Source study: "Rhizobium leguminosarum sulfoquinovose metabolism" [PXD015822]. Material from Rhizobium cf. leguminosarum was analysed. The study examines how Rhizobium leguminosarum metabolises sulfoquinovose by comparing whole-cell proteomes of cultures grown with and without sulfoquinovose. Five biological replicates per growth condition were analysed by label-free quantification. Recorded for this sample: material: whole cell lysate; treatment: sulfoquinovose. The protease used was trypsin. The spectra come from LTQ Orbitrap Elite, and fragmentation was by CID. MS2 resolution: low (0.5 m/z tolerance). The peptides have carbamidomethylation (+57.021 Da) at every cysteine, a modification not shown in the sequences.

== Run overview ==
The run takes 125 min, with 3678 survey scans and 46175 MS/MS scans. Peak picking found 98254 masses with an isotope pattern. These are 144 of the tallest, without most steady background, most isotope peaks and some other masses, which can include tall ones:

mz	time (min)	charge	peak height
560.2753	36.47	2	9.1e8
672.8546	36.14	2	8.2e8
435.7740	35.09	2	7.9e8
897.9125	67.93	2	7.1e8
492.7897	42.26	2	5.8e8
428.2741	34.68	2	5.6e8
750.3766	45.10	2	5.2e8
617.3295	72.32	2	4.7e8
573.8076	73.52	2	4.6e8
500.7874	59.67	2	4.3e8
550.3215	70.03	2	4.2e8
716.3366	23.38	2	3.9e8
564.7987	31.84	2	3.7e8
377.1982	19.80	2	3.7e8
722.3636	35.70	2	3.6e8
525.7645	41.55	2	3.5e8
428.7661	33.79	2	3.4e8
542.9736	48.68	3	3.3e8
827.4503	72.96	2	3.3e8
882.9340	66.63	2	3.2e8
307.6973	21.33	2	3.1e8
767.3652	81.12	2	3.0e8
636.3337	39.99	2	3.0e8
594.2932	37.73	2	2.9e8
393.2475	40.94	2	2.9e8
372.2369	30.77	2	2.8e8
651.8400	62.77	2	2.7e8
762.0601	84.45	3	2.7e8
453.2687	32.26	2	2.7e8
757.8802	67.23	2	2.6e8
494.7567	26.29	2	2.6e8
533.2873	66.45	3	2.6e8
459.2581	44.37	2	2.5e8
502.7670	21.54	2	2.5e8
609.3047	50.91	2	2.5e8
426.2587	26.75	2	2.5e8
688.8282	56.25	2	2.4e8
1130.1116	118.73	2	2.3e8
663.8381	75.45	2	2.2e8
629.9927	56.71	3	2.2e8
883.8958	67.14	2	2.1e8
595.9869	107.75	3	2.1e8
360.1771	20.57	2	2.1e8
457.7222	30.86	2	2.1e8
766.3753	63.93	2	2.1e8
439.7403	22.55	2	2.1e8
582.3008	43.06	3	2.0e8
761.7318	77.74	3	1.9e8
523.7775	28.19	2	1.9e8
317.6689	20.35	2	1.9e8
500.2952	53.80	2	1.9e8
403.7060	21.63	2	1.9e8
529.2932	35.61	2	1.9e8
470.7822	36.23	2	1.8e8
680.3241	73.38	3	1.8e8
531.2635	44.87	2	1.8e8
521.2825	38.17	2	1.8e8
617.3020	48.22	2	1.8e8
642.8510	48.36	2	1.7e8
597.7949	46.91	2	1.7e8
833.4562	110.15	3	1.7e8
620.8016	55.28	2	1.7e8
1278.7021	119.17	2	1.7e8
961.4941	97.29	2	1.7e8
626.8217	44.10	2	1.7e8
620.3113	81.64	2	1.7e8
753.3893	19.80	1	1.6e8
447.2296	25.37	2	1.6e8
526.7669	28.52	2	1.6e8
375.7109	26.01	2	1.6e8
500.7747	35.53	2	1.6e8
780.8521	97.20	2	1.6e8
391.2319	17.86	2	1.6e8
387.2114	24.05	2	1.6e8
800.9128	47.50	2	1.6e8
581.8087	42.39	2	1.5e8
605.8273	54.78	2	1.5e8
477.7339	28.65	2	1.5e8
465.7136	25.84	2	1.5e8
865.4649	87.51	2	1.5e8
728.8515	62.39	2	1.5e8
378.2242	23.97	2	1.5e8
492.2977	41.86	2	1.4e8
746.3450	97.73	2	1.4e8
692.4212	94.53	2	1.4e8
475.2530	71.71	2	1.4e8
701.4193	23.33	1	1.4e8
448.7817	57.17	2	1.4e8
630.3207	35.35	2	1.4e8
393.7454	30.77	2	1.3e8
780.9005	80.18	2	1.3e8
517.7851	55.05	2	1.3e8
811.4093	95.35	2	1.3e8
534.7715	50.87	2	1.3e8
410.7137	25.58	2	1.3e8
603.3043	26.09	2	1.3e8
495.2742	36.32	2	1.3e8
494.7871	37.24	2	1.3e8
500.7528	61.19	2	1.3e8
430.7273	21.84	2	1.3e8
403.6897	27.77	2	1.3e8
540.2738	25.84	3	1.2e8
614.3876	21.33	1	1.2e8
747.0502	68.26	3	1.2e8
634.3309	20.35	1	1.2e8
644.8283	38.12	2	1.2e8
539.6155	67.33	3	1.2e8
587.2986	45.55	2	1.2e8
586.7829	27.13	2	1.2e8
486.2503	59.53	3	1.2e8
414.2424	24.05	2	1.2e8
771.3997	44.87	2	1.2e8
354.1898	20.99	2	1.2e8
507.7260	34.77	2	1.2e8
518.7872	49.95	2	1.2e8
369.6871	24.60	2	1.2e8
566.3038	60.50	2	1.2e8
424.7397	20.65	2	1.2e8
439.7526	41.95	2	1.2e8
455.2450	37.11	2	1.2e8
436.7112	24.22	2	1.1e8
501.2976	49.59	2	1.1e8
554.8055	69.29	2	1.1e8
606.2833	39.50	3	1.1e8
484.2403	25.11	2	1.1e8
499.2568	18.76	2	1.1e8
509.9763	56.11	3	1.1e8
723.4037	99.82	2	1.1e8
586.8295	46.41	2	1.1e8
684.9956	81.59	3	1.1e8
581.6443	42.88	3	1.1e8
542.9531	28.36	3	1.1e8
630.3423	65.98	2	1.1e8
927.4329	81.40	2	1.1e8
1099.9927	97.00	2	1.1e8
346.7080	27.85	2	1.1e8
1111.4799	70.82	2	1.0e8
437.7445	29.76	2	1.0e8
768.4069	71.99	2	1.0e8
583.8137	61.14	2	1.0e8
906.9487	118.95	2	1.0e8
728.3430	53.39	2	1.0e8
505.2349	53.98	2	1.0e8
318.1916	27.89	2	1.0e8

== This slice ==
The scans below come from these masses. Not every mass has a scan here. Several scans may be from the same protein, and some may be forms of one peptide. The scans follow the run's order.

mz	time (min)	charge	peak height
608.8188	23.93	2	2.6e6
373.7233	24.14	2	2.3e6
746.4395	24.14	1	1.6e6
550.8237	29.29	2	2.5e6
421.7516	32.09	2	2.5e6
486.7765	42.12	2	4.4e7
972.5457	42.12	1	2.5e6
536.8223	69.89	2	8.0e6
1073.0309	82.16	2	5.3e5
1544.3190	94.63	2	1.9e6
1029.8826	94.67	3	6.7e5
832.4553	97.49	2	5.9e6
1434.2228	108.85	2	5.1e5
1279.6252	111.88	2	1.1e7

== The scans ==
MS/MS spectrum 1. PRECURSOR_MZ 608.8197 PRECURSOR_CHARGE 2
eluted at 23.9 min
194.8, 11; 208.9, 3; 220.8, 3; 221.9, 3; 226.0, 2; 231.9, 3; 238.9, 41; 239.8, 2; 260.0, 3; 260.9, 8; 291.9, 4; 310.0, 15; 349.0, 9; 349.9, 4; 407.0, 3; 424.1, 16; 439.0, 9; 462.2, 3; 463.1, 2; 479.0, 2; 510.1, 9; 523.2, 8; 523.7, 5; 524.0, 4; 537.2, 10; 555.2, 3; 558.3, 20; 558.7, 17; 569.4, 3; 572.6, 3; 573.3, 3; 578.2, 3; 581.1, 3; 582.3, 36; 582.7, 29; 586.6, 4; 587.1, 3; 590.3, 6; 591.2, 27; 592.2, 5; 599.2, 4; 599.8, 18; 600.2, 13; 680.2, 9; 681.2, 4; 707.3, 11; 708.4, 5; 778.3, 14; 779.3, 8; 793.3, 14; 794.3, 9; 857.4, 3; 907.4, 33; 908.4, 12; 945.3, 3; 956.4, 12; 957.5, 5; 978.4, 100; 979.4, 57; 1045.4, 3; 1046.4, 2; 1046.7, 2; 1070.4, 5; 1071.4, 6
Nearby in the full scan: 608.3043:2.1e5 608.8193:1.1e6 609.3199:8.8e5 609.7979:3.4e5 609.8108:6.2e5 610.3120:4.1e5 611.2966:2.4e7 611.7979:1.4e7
Candidate: THAEAVALYNK 99%
Source protein: Response regulator (HFO42_13445, A0AAJ1A7Q1, Rhizobium leguminosarum)
Assigned peaks:
978.4 y9
979.4 y9 M+1
238.9 b2
907.4 y8
591.2 b6-H2O or y5-NH3
558.3 y10++
599.8 precursor-H2O++
424.1 y3
310.0 b3
793.3 b8
778.3 y7
908.4 y8 M+1
956.4 b9
707.3 y6
537.2 y4
439.0 b4
680.2 b7
794.3 b8 M+1
510.1 b5
779.3 y7 M+1
1070.4 b10
708.4 y6 M+1
957.5 b9 M+1
291.9 b3-H2O
681.2 b7 M+1
407.0 y3-NH3

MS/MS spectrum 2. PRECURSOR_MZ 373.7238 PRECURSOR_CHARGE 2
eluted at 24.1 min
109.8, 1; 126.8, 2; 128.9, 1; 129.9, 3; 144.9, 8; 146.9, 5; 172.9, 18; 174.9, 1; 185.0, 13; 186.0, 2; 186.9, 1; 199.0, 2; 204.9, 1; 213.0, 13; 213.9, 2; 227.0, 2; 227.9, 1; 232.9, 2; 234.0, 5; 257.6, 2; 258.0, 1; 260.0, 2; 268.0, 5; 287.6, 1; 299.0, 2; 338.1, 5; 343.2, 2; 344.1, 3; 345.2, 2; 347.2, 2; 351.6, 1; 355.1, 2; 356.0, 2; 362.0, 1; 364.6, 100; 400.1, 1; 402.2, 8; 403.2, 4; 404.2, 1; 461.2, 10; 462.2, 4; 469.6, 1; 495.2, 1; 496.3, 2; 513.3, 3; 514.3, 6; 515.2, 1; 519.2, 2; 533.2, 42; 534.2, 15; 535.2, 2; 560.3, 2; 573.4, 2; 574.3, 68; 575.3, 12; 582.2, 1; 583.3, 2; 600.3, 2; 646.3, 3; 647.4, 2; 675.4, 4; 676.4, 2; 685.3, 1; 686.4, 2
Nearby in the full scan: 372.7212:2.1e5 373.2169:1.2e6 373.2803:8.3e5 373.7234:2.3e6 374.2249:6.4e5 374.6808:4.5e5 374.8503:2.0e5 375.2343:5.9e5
Candidate: ATLNLSK 90%
Source protein: Response regulator (HFO42_13445, A0AAJ1A7Q1, Rhizobium leguminosarum)
Assigned peaks:
364.6 precursor-H2O++
574.3 y5
172.9 b2
575.3 y5 M+1
461.2 y4
144.9 a2
234.0 y2
268.0 b3-H2O
146.9 y1
338.1 y6++
462.2 y4 M+1
675.4 y6
513.3 b5
600.3 b6
676.4 y6 M+1

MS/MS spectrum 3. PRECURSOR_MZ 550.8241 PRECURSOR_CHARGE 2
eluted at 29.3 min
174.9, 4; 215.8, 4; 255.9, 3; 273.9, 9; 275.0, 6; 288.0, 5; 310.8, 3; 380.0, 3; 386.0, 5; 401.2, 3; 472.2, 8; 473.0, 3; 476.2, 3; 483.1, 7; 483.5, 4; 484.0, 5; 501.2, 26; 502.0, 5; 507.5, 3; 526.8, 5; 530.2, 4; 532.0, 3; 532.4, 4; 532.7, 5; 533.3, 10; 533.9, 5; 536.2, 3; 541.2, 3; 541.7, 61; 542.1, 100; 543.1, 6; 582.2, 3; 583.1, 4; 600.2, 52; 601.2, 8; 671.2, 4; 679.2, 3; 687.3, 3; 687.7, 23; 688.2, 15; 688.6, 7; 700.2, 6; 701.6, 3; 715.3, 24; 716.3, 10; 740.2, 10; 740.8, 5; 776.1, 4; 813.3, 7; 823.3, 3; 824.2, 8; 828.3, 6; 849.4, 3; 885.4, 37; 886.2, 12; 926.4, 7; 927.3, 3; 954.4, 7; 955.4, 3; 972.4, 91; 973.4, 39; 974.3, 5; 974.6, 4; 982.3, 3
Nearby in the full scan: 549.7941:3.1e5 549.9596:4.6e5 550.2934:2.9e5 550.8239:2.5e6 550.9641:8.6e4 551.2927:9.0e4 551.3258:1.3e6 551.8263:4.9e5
Candidate: KSGIDQALIR 99%
Source protein: Biotin carboxyl carrier protein of acetyl-CoA carboxylase (HLI17_11185, A0A7Y2W5M7, Rhizobium laguerreae)
Assigned peaks:
542.1 precursor-H2O++
972.4 y9
600.2 y5
973.4 y9 M+1
885.4 y8
501.2 b5
715.3 y6
886.2 y8 M+1
716.3 y6 M+1
472.2 y4
926.4 b9
954.4 y9-H2O
813.3 b8
483.1 b5-H2O
700.2 b7
828.3 y7
288.0 y2
386.0 b4
502.0 b5 M+1
174.9 y1
401.2 y3
582.2 y5-H2O
927.3 b9 M+1
255.9 b3-NH3

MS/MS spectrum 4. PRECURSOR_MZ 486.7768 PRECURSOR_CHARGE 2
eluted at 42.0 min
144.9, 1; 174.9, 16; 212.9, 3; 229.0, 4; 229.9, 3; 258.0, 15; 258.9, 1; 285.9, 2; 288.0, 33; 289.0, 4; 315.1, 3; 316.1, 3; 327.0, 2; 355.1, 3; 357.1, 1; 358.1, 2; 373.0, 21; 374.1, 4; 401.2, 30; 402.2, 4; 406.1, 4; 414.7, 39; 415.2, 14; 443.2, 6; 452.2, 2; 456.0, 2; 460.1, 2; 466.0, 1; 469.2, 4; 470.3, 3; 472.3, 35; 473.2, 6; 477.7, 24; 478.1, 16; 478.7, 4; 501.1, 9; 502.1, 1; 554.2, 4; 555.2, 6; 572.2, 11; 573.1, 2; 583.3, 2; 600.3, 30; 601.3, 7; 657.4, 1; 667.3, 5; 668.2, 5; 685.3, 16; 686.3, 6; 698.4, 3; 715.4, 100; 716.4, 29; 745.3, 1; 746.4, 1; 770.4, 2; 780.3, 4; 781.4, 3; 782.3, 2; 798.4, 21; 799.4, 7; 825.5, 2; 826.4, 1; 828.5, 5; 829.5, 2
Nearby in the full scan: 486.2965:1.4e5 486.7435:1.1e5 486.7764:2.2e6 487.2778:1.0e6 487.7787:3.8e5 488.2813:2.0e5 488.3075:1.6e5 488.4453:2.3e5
Relative to scan 3, this peptide measures about 128.09 Da lighter. Shared peaks include that scan's y1, y2, y3, y4, y5, y6 and y7. Shifted by that mass: scan 3's b4 to 258.0 (b3 here), b5 to 373.0 (b4 here), b7 to 572.2 (b6 here), b8 to 685.3 (b7 here), b9 to 798.4 (b8 here).
Candidate: SGIDQALIR 99%
Source protein: Biotin carboxyl carrier protein of acetyl-CoA carboxylase (HLI17_11185, A0A7Y2W5M7, Rhizobium laguerreae)
Assigned peaks:
715.4 y6
414.7 y7++
472.3 y4
288.0 y2
600.3 y5
401.2 y3
716.4 y6 M+1
477.7 precursor-H2O++
373.0 b4
798.4 b8
174.9 y1
685.3 b7
258.0 b3
572.2 b6
501.1 b5
601.3 y5 M+1
799.4 b8 M+1
443.2 y8++
555.2 b6-NH3
686.3 b7 M+1
667.3 b7-H2O
828.5 y7
780.3 b8-H2O
554.2 b6-H2O
374.1 b4 M+1
402.2 y3 M+1
698.4 y6-NH3
355.1 b4-H2O
583.3 y5-NH3
829.5 y7 M+1
573.1 b6 M+1
502.1 b5 M+1

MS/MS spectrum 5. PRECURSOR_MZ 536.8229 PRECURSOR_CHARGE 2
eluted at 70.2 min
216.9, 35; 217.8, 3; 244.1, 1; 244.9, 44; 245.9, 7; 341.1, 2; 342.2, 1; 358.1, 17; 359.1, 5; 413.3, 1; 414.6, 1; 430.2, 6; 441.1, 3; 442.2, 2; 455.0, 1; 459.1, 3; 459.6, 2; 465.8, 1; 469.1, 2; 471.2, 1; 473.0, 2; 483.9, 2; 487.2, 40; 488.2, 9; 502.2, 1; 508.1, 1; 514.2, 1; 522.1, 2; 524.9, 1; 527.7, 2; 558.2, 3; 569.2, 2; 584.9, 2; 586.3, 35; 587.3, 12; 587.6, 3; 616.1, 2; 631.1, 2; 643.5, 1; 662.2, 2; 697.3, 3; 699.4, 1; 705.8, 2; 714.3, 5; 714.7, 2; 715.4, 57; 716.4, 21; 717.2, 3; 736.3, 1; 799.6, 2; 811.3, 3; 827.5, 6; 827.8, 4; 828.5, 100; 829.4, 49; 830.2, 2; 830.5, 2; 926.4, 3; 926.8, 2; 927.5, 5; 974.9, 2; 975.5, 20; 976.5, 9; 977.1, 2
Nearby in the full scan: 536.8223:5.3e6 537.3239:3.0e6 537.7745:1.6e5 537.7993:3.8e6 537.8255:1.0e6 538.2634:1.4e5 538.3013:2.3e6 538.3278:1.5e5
Candidate: PFIEVGAIVK 99%
Source protein: Biotin carboxyl carrier protein of acetyl-CoA carboxylase (HLI17_11185, A0A7Y2W5M7, Rhizobium laguerreae)
Assigned peaks:
828.5 y8
715.4 y7
829.4 y8 M+1
244.9 b2
487.2 y5 or b4
216.9 a2
586.3 y6
716.4 y7 M+1
975.5 y9
358.1 b3
587.3 y6 M+1
976.5 y9 M+1
827.5 b8
430.2 y4
714.3 b7
459.1 a4
926.4 b9
558.2 a5
527.7 precursor-H2O++

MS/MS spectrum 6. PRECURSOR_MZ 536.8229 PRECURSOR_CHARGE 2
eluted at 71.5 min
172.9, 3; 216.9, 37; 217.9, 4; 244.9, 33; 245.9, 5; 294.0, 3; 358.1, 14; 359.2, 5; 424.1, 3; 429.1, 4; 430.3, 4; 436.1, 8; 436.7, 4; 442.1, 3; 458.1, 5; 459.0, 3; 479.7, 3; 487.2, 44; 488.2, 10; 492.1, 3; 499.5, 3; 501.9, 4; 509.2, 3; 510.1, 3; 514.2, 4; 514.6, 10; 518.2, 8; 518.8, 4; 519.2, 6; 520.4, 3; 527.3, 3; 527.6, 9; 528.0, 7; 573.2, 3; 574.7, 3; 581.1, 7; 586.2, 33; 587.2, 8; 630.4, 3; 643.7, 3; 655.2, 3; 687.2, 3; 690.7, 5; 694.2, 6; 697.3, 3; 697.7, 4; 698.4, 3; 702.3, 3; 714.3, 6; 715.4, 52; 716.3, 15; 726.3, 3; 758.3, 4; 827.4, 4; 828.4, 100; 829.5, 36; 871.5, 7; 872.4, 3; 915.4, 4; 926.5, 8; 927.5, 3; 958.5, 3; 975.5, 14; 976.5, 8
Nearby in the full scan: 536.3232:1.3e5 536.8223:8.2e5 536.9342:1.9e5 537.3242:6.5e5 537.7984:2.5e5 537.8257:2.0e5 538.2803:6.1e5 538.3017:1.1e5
The same precursor as scan 5. The peaks in common include that scan's b3, b7, b8, b9, y4, y7, y8 and y9.
Candidate: PFIEVGAIVK 99%
Source protein: Biotin carboxyl carrier protein of acetyl-CoA carboxylase (HLI17_11185, A0A7Y2W5M7, Rhizobium laguerreae)
Assigned peaks:
828.4 y8
715.4 y7
487.2 b4 or y5
216.9 a2
829.5 y8 M+1
244.9 b2
586.2 b5 or y6
716.3 y7 M+1
975.5 y9
358.1 b3
527.6 precursor-H2O++
976.5 y9 M+1
926.5 b9
714.3 b7
359.2 y3
430.3 y4
827.4 b8
958.5 y9-NH3
698.4 y7-NH3
927.5 b9 M+1

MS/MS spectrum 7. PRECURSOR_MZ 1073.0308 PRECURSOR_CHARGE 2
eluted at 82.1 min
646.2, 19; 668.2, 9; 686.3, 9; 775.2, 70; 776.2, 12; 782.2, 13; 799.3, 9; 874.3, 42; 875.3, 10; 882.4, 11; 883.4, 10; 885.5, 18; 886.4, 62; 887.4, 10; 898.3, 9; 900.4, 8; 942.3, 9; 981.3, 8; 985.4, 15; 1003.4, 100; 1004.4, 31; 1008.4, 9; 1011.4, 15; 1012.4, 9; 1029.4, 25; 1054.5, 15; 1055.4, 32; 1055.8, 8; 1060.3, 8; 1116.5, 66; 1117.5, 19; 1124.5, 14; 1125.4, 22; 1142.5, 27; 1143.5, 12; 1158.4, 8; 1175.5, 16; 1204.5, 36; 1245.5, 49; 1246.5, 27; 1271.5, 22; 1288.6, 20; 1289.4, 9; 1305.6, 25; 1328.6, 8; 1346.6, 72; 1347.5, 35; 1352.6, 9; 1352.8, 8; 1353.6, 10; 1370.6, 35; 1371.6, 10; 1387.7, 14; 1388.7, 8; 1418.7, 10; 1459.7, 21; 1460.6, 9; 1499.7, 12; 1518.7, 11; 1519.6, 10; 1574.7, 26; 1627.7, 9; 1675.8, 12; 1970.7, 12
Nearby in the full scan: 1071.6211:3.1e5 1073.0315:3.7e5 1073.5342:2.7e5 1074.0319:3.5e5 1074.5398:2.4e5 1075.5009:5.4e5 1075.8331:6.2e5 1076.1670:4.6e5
Candidate: ILNETDLTEIEVEQDDLR 99%
Source protein: Biotin carboxyl carrier protein of acetyl-CoA carboxylase (HLI17_11185, A0A7Y2W5M7, Rhizobium laguerreae)
Assigned peaks:
1003.4 y8
1346.6 y11
775.2 y6
1116.5 y9
1245.5 y10
874.3 y7
1370.6 b12
1347.5 y11 M+1
1004.4 y8 M+1
1142.5 b10
1246.5 y10 M+1
1574.7 y13
1029.4 b9
1271.5 b11
1125.4 b10-NH3
1459.7 y12
646.2 y5
1117.5 y9 M+1
985.4 y8-H2O
1011.4 b9-H2O
1124.5 b10-H2O
782.2 b7-NH3
776.2 y6 M+1
1675.8 y14
1143.5 b10 M+1
1970.7 b17
1499.7 b13
882.4 b8-H2O
1371.6 b12 M+1
875.3 y7 M+1
1353.6 b12-NH3
1460.6 y12 M+1
668.2 b6-H2O
1627.7 b14
799.3 b7
1352.6 b12-H2O
686.3 b6
900.4 b8

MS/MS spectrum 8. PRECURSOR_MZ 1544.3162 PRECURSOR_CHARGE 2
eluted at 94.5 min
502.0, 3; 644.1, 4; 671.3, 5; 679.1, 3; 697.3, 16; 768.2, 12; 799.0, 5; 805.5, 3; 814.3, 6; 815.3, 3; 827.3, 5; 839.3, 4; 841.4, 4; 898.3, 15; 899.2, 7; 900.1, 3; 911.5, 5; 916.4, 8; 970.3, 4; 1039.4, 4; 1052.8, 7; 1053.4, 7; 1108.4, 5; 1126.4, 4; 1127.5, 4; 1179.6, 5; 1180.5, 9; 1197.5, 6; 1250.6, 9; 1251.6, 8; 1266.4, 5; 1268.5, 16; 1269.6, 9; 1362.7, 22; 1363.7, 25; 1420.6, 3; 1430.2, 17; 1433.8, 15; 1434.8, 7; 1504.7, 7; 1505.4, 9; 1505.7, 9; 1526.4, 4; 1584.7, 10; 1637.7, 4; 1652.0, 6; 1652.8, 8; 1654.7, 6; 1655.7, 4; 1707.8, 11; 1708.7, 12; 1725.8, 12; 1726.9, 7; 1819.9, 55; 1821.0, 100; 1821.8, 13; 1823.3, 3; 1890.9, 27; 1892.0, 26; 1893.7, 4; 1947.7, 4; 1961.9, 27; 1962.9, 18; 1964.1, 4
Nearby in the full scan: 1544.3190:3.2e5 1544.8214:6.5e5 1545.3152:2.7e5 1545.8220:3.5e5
Candidate: AGTPQYVQAPIAAPAFAAPAAAAAAAAPVAAPSR 90%
Source protein: Biotin carboxyl carrier protein of acetyl-CoA carboxylase (HLI17_11185, A0A7Y2W5M7, Rhizobium laguerreae)
Assigned peaks:
1819.9 y21
1961.9 y23
1890.9 y22
1892.0 y22 M+1
1362.7 y16
1962.9 y23 M+1
1430.2 y31++
1268.5 b13
697.3 y7
1433.8 y17
898.3 b9-H2O
1708.7 b18-NH3
1725.8 b18
768.2 y8
1707.8 b18-H2O
1180.5 b12-NH3
1269.6 b13 M+1
1250.6 b13-H2O
916.4 b9
1726.9 b18 M+1
1504.7 y18
1434.8 y17 M+1
1197.5 b12
1654.7 b17
1108.4 b11-H2O
1179.6 b12-H2O
827.3 b8-H2O
1126.4 b11
839.3 y9
1655.7 b17 M+1
1637.7 b17-NH3
1420.6 y31-H2O++

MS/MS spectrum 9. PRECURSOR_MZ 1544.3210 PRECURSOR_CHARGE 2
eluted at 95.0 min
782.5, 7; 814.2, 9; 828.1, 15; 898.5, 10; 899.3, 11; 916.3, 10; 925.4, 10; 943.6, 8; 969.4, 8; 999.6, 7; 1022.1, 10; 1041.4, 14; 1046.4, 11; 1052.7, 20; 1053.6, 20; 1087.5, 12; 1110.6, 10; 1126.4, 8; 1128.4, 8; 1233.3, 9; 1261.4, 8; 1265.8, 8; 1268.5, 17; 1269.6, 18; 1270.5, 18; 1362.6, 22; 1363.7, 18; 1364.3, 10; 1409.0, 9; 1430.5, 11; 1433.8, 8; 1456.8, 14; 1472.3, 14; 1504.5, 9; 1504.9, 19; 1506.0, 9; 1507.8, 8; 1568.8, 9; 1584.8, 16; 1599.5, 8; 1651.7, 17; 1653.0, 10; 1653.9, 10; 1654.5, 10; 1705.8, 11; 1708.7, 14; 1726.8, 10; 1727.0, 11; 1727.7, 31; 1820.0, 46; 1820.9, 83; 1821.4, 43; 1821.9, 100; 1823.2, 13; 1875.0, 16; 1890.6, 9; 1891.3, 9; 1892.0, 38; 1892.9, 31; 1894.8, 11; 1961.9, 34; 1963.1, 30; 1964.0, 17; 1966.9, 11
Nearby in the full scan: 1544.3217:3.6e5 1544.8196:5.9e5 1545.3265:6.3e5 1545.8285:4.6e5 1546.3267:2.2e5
Same precursor as scan 8. Recurring here: that scan's b9, b11, b13, y16, y17, y18, y21 and y23.
Candidate: AGTPQYVQAPIAAPAFAAPAAAAAAAAPVAAPSR 90%
Source protein: Biotin carboxyl carrier protein of acetyl-CoA carboxylase (HLI17_11185, A0A7Y2W5M7, Rhizobium laguerreae)
Assigned peaks:
1820.0 y21
1961.9 y23
1963.1 y23 M+1
1362.6 y16
1504.9 y18
1363.7 y16 M+1
1651.7 y19
1268.5 b13
1708.7 b18-NH3
1705.8 y20-NH3
899.3 b9-NH3
916.3 b9
1506.0 y18 M+1
1126.4 b11
1265.8 y15
1433.8 y17

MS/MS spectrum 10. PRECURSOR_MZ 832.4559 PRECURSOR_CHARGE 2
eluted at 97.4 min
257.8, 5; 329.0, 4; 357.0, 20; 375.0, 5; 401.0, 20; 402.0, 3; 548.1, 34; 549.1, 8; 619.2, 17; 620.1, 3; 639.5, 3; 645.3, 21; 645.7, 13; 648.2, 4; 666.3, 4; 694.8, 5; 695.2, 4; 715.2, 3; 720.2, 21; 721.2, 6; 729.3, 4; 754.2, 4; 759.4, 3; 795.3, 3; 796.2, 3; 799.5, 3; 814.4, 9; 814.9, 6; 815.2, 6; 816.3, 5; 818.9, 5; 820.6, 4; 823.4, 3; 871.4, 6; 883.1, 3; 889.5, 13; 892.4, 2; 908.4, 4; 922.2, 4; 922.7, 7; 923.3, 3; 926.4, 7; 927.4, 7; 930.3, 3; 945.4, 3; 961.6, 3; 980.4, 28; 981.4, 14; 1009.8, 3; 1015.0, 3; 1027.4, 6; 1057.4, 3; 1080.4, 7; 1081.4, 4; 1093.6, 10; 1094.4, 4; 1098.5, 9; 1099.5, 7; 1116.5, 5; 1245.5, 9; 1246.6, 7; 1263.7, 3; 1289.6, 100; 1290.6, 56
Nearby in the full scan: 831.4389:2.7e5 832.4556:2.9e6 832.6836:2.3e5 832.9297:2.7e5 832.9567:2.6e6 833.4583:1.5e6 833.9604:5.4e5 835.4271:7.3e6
Candidate: TSSVPVIFITAFPER 99%
Source protein: Response regulator (HFO42_13445, A0AAJ1A7Q1, Rhizobium leguminosarum)
Assigned peaks:
1289.6 y11
1290.6 y11 M+1
548.1 y4
980.4 y8
645.3 y11++
720.2 y6
401.0 y3
357.0 b4-H2O
619.2 y5
981.4 y8 M+1
1093.6 y9
1245.5 b12-H2O
1098.5 b11-H2O
549.1 y4 M+1
1246.6 b12-H2O M+1
926.4 b9-H2O
1099.5 b11-H2O M+1
721.2 y6 M+1
1027.4 b10-H2O
1116.5 b11
694.8 y12++
375.0 b4
1094.4 y9 M+1
666.3 b7-H2O
823.4 precursor-H2O++
1263.7 b12
402.0 y3 M+1
620.1 y5 M+1

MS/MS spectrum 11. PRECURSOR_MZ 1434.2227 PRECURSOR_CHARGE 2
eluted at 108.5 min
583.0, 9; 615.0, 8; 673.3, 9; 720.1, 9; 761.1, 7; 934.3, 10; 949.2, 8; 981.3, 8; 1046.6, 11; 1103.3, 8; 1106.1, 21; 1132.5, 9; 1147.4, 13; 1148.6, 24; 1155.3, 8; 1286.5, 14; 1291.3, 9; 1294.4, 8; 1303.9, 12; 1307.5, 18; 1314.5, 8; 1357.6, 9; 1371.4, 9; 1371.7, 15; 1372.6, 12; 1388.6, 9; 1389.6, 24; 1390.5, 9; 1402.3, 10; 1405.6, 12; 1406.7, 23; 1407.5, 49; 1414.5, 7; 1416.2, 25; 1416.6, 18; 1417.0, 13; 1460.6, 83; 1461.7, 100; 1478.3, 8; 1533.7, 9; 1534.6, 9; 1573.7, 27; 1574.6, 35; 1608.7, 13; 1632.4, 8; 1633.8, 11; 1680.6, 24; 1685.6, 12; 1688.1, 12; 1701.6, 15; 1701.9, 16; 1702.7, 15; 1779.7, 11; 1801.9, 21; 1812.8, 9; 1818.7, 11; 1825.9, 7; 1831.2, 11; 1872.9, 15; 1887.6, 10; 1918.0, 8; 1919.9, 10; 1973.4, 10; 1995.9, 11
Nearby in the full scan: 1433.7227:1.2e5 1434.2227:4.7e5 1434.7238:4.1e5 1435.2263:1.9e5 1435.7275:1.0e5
Candidate: LFTQLFGSTAVQIPEPTSPYAWEQR picked at isotope +1 85%; or anything else 15%
Source protein: Response regulator (HFO42_13445, A0AAJ1A7Q1, Rhizobium leguminosarum)
Assigned peaks:
1460.6 y12
1573.7 y13
1389.6 b13-NH3
1148.6 b11-NH3
1406.7 b13
1701.6 y14
1132.5 y20++
1812.8 b17-H2O
1388.6 b13-H2O
1390.5 b13-NH3 M+1
1918.0 b18
1294.4 y23-H2O++
949.2 y7

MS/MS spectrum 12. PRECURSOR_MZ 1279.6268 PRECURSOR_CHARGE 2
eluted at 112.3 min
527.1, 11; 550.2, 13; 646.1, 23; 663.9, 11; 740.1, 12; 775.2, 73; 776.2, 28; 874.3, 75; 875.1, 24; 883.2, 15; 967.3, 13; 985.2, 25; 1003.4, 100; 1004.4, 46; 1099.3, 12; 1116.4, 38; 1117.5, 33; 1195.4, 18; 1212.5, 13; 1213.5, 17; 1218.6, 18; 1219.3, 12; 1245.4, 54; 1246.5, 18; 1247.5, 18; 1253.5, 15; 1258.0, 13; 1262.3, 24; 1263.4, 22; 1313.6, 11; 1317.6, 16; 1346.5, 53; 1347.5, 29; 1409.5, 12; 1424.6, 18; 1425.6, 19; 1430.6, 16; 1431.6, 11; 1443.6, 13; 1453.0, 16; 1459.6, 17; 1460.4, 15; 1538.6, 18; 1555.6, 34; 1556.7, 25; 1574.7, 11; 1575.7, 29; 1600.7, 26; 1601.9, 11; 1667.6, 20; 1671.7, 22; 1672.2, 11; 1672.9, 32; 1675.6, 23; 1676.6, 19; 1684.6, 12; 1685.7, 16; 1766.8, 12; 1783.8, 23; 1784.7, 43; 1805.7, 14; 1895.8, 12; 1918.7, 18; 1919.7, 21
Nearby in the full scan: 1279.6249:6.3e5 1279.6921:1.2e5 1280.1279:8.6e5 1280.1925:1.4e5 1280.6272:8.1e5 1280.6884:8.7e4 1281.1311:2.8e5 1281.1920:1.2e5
Relative to scan 7, this peptide measures about 413.19 Da heavier. Recurring here: that scan's y7, y8, y9, y10, y11, y12, y13 and y14. Moved by the same mass: that scan's b6 to 1099.3 (b10 here), b7 to 1212.5 (b11 here), b8 to 1313.6 (b12 here), b10 to 1555.6 (b14 here), b11 to 1684.6 (b15 here).
Candidate: DLANILNETDLTEIEVEQDDLR 99%
Source protein: Biotin carboxyl carrier protein of acetyl-CoA carboxylase (HLI17_11185, A0A7Y2W5M7, Rhizobium laguerreae)
Assigned peaks:
1003.4 y8
874.3 y7
775.2 y6
1245.4 y10
1346.5 y11
1004.4 y8 M+1
1116.4 y9
1555.6 b14
1117.5 y9 M+1
1347.5 y11 M+1
776.2 y6 M+1
985.2 y8-H2O
1556.7 b14 M+1
875.1 y7 M+1
1783.8 b16
1675.6 y14
646.1 y5
1919.7 y16 M+1
1667.6 b15-NH3
1425.6 b13-NH3
1676.6 y14 M+1
1246.5 y10 M+1
1195.4 b11-NH3
1918.7 y16
1424.6 b13-H2O
1538.6 b14-NH3
1459.6 y12
883.2 b8
1212.5 b11
967.3 b9-NH3
1766.8 b16-NH3
1895.8 b17-NH3
1684.6 b15
1099.3 b10
1313.6 b12
527.1 b5
1574.7 y13

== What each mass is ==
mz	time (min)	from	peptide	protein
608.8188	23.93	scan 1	THAEAVALYNK	Response regulator (A0AAJ1A7Q1)
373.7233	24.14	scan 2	ATLNLSK	Response regulator (A0AAJ1A7Q1)
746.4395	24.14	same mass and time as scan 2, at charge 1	ATLNLSK	Response regulator (A0AAJ1A7Q1)
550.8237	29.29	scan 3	KSGIDQALIR	Biotin carboxyl carrier protein of acetyl-CoA carboxylase (A0A7Y2W5M7)
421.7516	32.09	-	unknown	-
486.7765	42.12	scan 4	SGIDQALIR	Biotin carboxyl carrier protein of acetyl-CoA carboxylase (A0A7Y2W5M7)
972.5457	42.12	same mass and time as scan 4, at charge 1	SGIDQALIR	Biotin carboxyl carrier protein of acetyl-CoA carboxylase (A0A7Y2W5M7)
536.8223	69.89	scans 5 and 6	PFIEVGAIVK	Biotin carboxyl carrier protein of acetyl-CoA carboxylase (A0A7Y2W5M7)
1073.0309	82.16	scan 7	ILNETDLTEIEVEQDDLR	Biotin carboxyl carrier protein of acetyl-CoA carboxylase (A0A7Y2W5M7)
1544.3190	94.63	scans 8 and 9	AGTPQYVQAPIAAPAFAAPAAAAAAAAPVAAPSR	Biotin carboxyl carrier protein of acetyl-CoA carboxylase (A0A7Y2W5M7)
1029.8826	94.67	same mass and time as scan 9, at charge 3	AGTPQYVQAPIAAPAFAAPAAAAAAAAPVAAPSR	Biotin carboxyl carrier protein of acetyl-CoA carboxylase (A0A7Y2W5M7)
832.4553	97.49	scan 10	TSSVPVIFITAFPER	Response regulator (A0AAJ1A7Q1)
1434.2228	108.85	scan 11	LFTQLFGSTAVQIPEPTSPYAWEQR picked at isotope +1	Response regulator (A0AAJ1A7Q1)
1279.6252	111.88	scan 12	DLANILNETDLTEIEVEQDDLR	Biotin carboxyl carrier protein of acetyl-CoA carboxylase (A0A7Y2W5M7)

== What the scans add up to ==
- Scans 1, 2, 10 and 11: 4 peptides of Response regulator (HFO42_13445, A0AAJ1A7Q1, Rhizobium leguminosarum). These scans cover residues 59-90, 172-182 and 210-224 of its 264 residues.
- Scans 3, 4, 5, 6, 7, 8, 9 and 12: 6 peptides of Biotin carboxyl carrier protein of acetyl-CoA carboxylase (HLI17_11185, A0A7Y2W5M7, Rhizobium laguerreae). These scans cover residues 5-36, 42-75 and 99-108 of its 154 residues.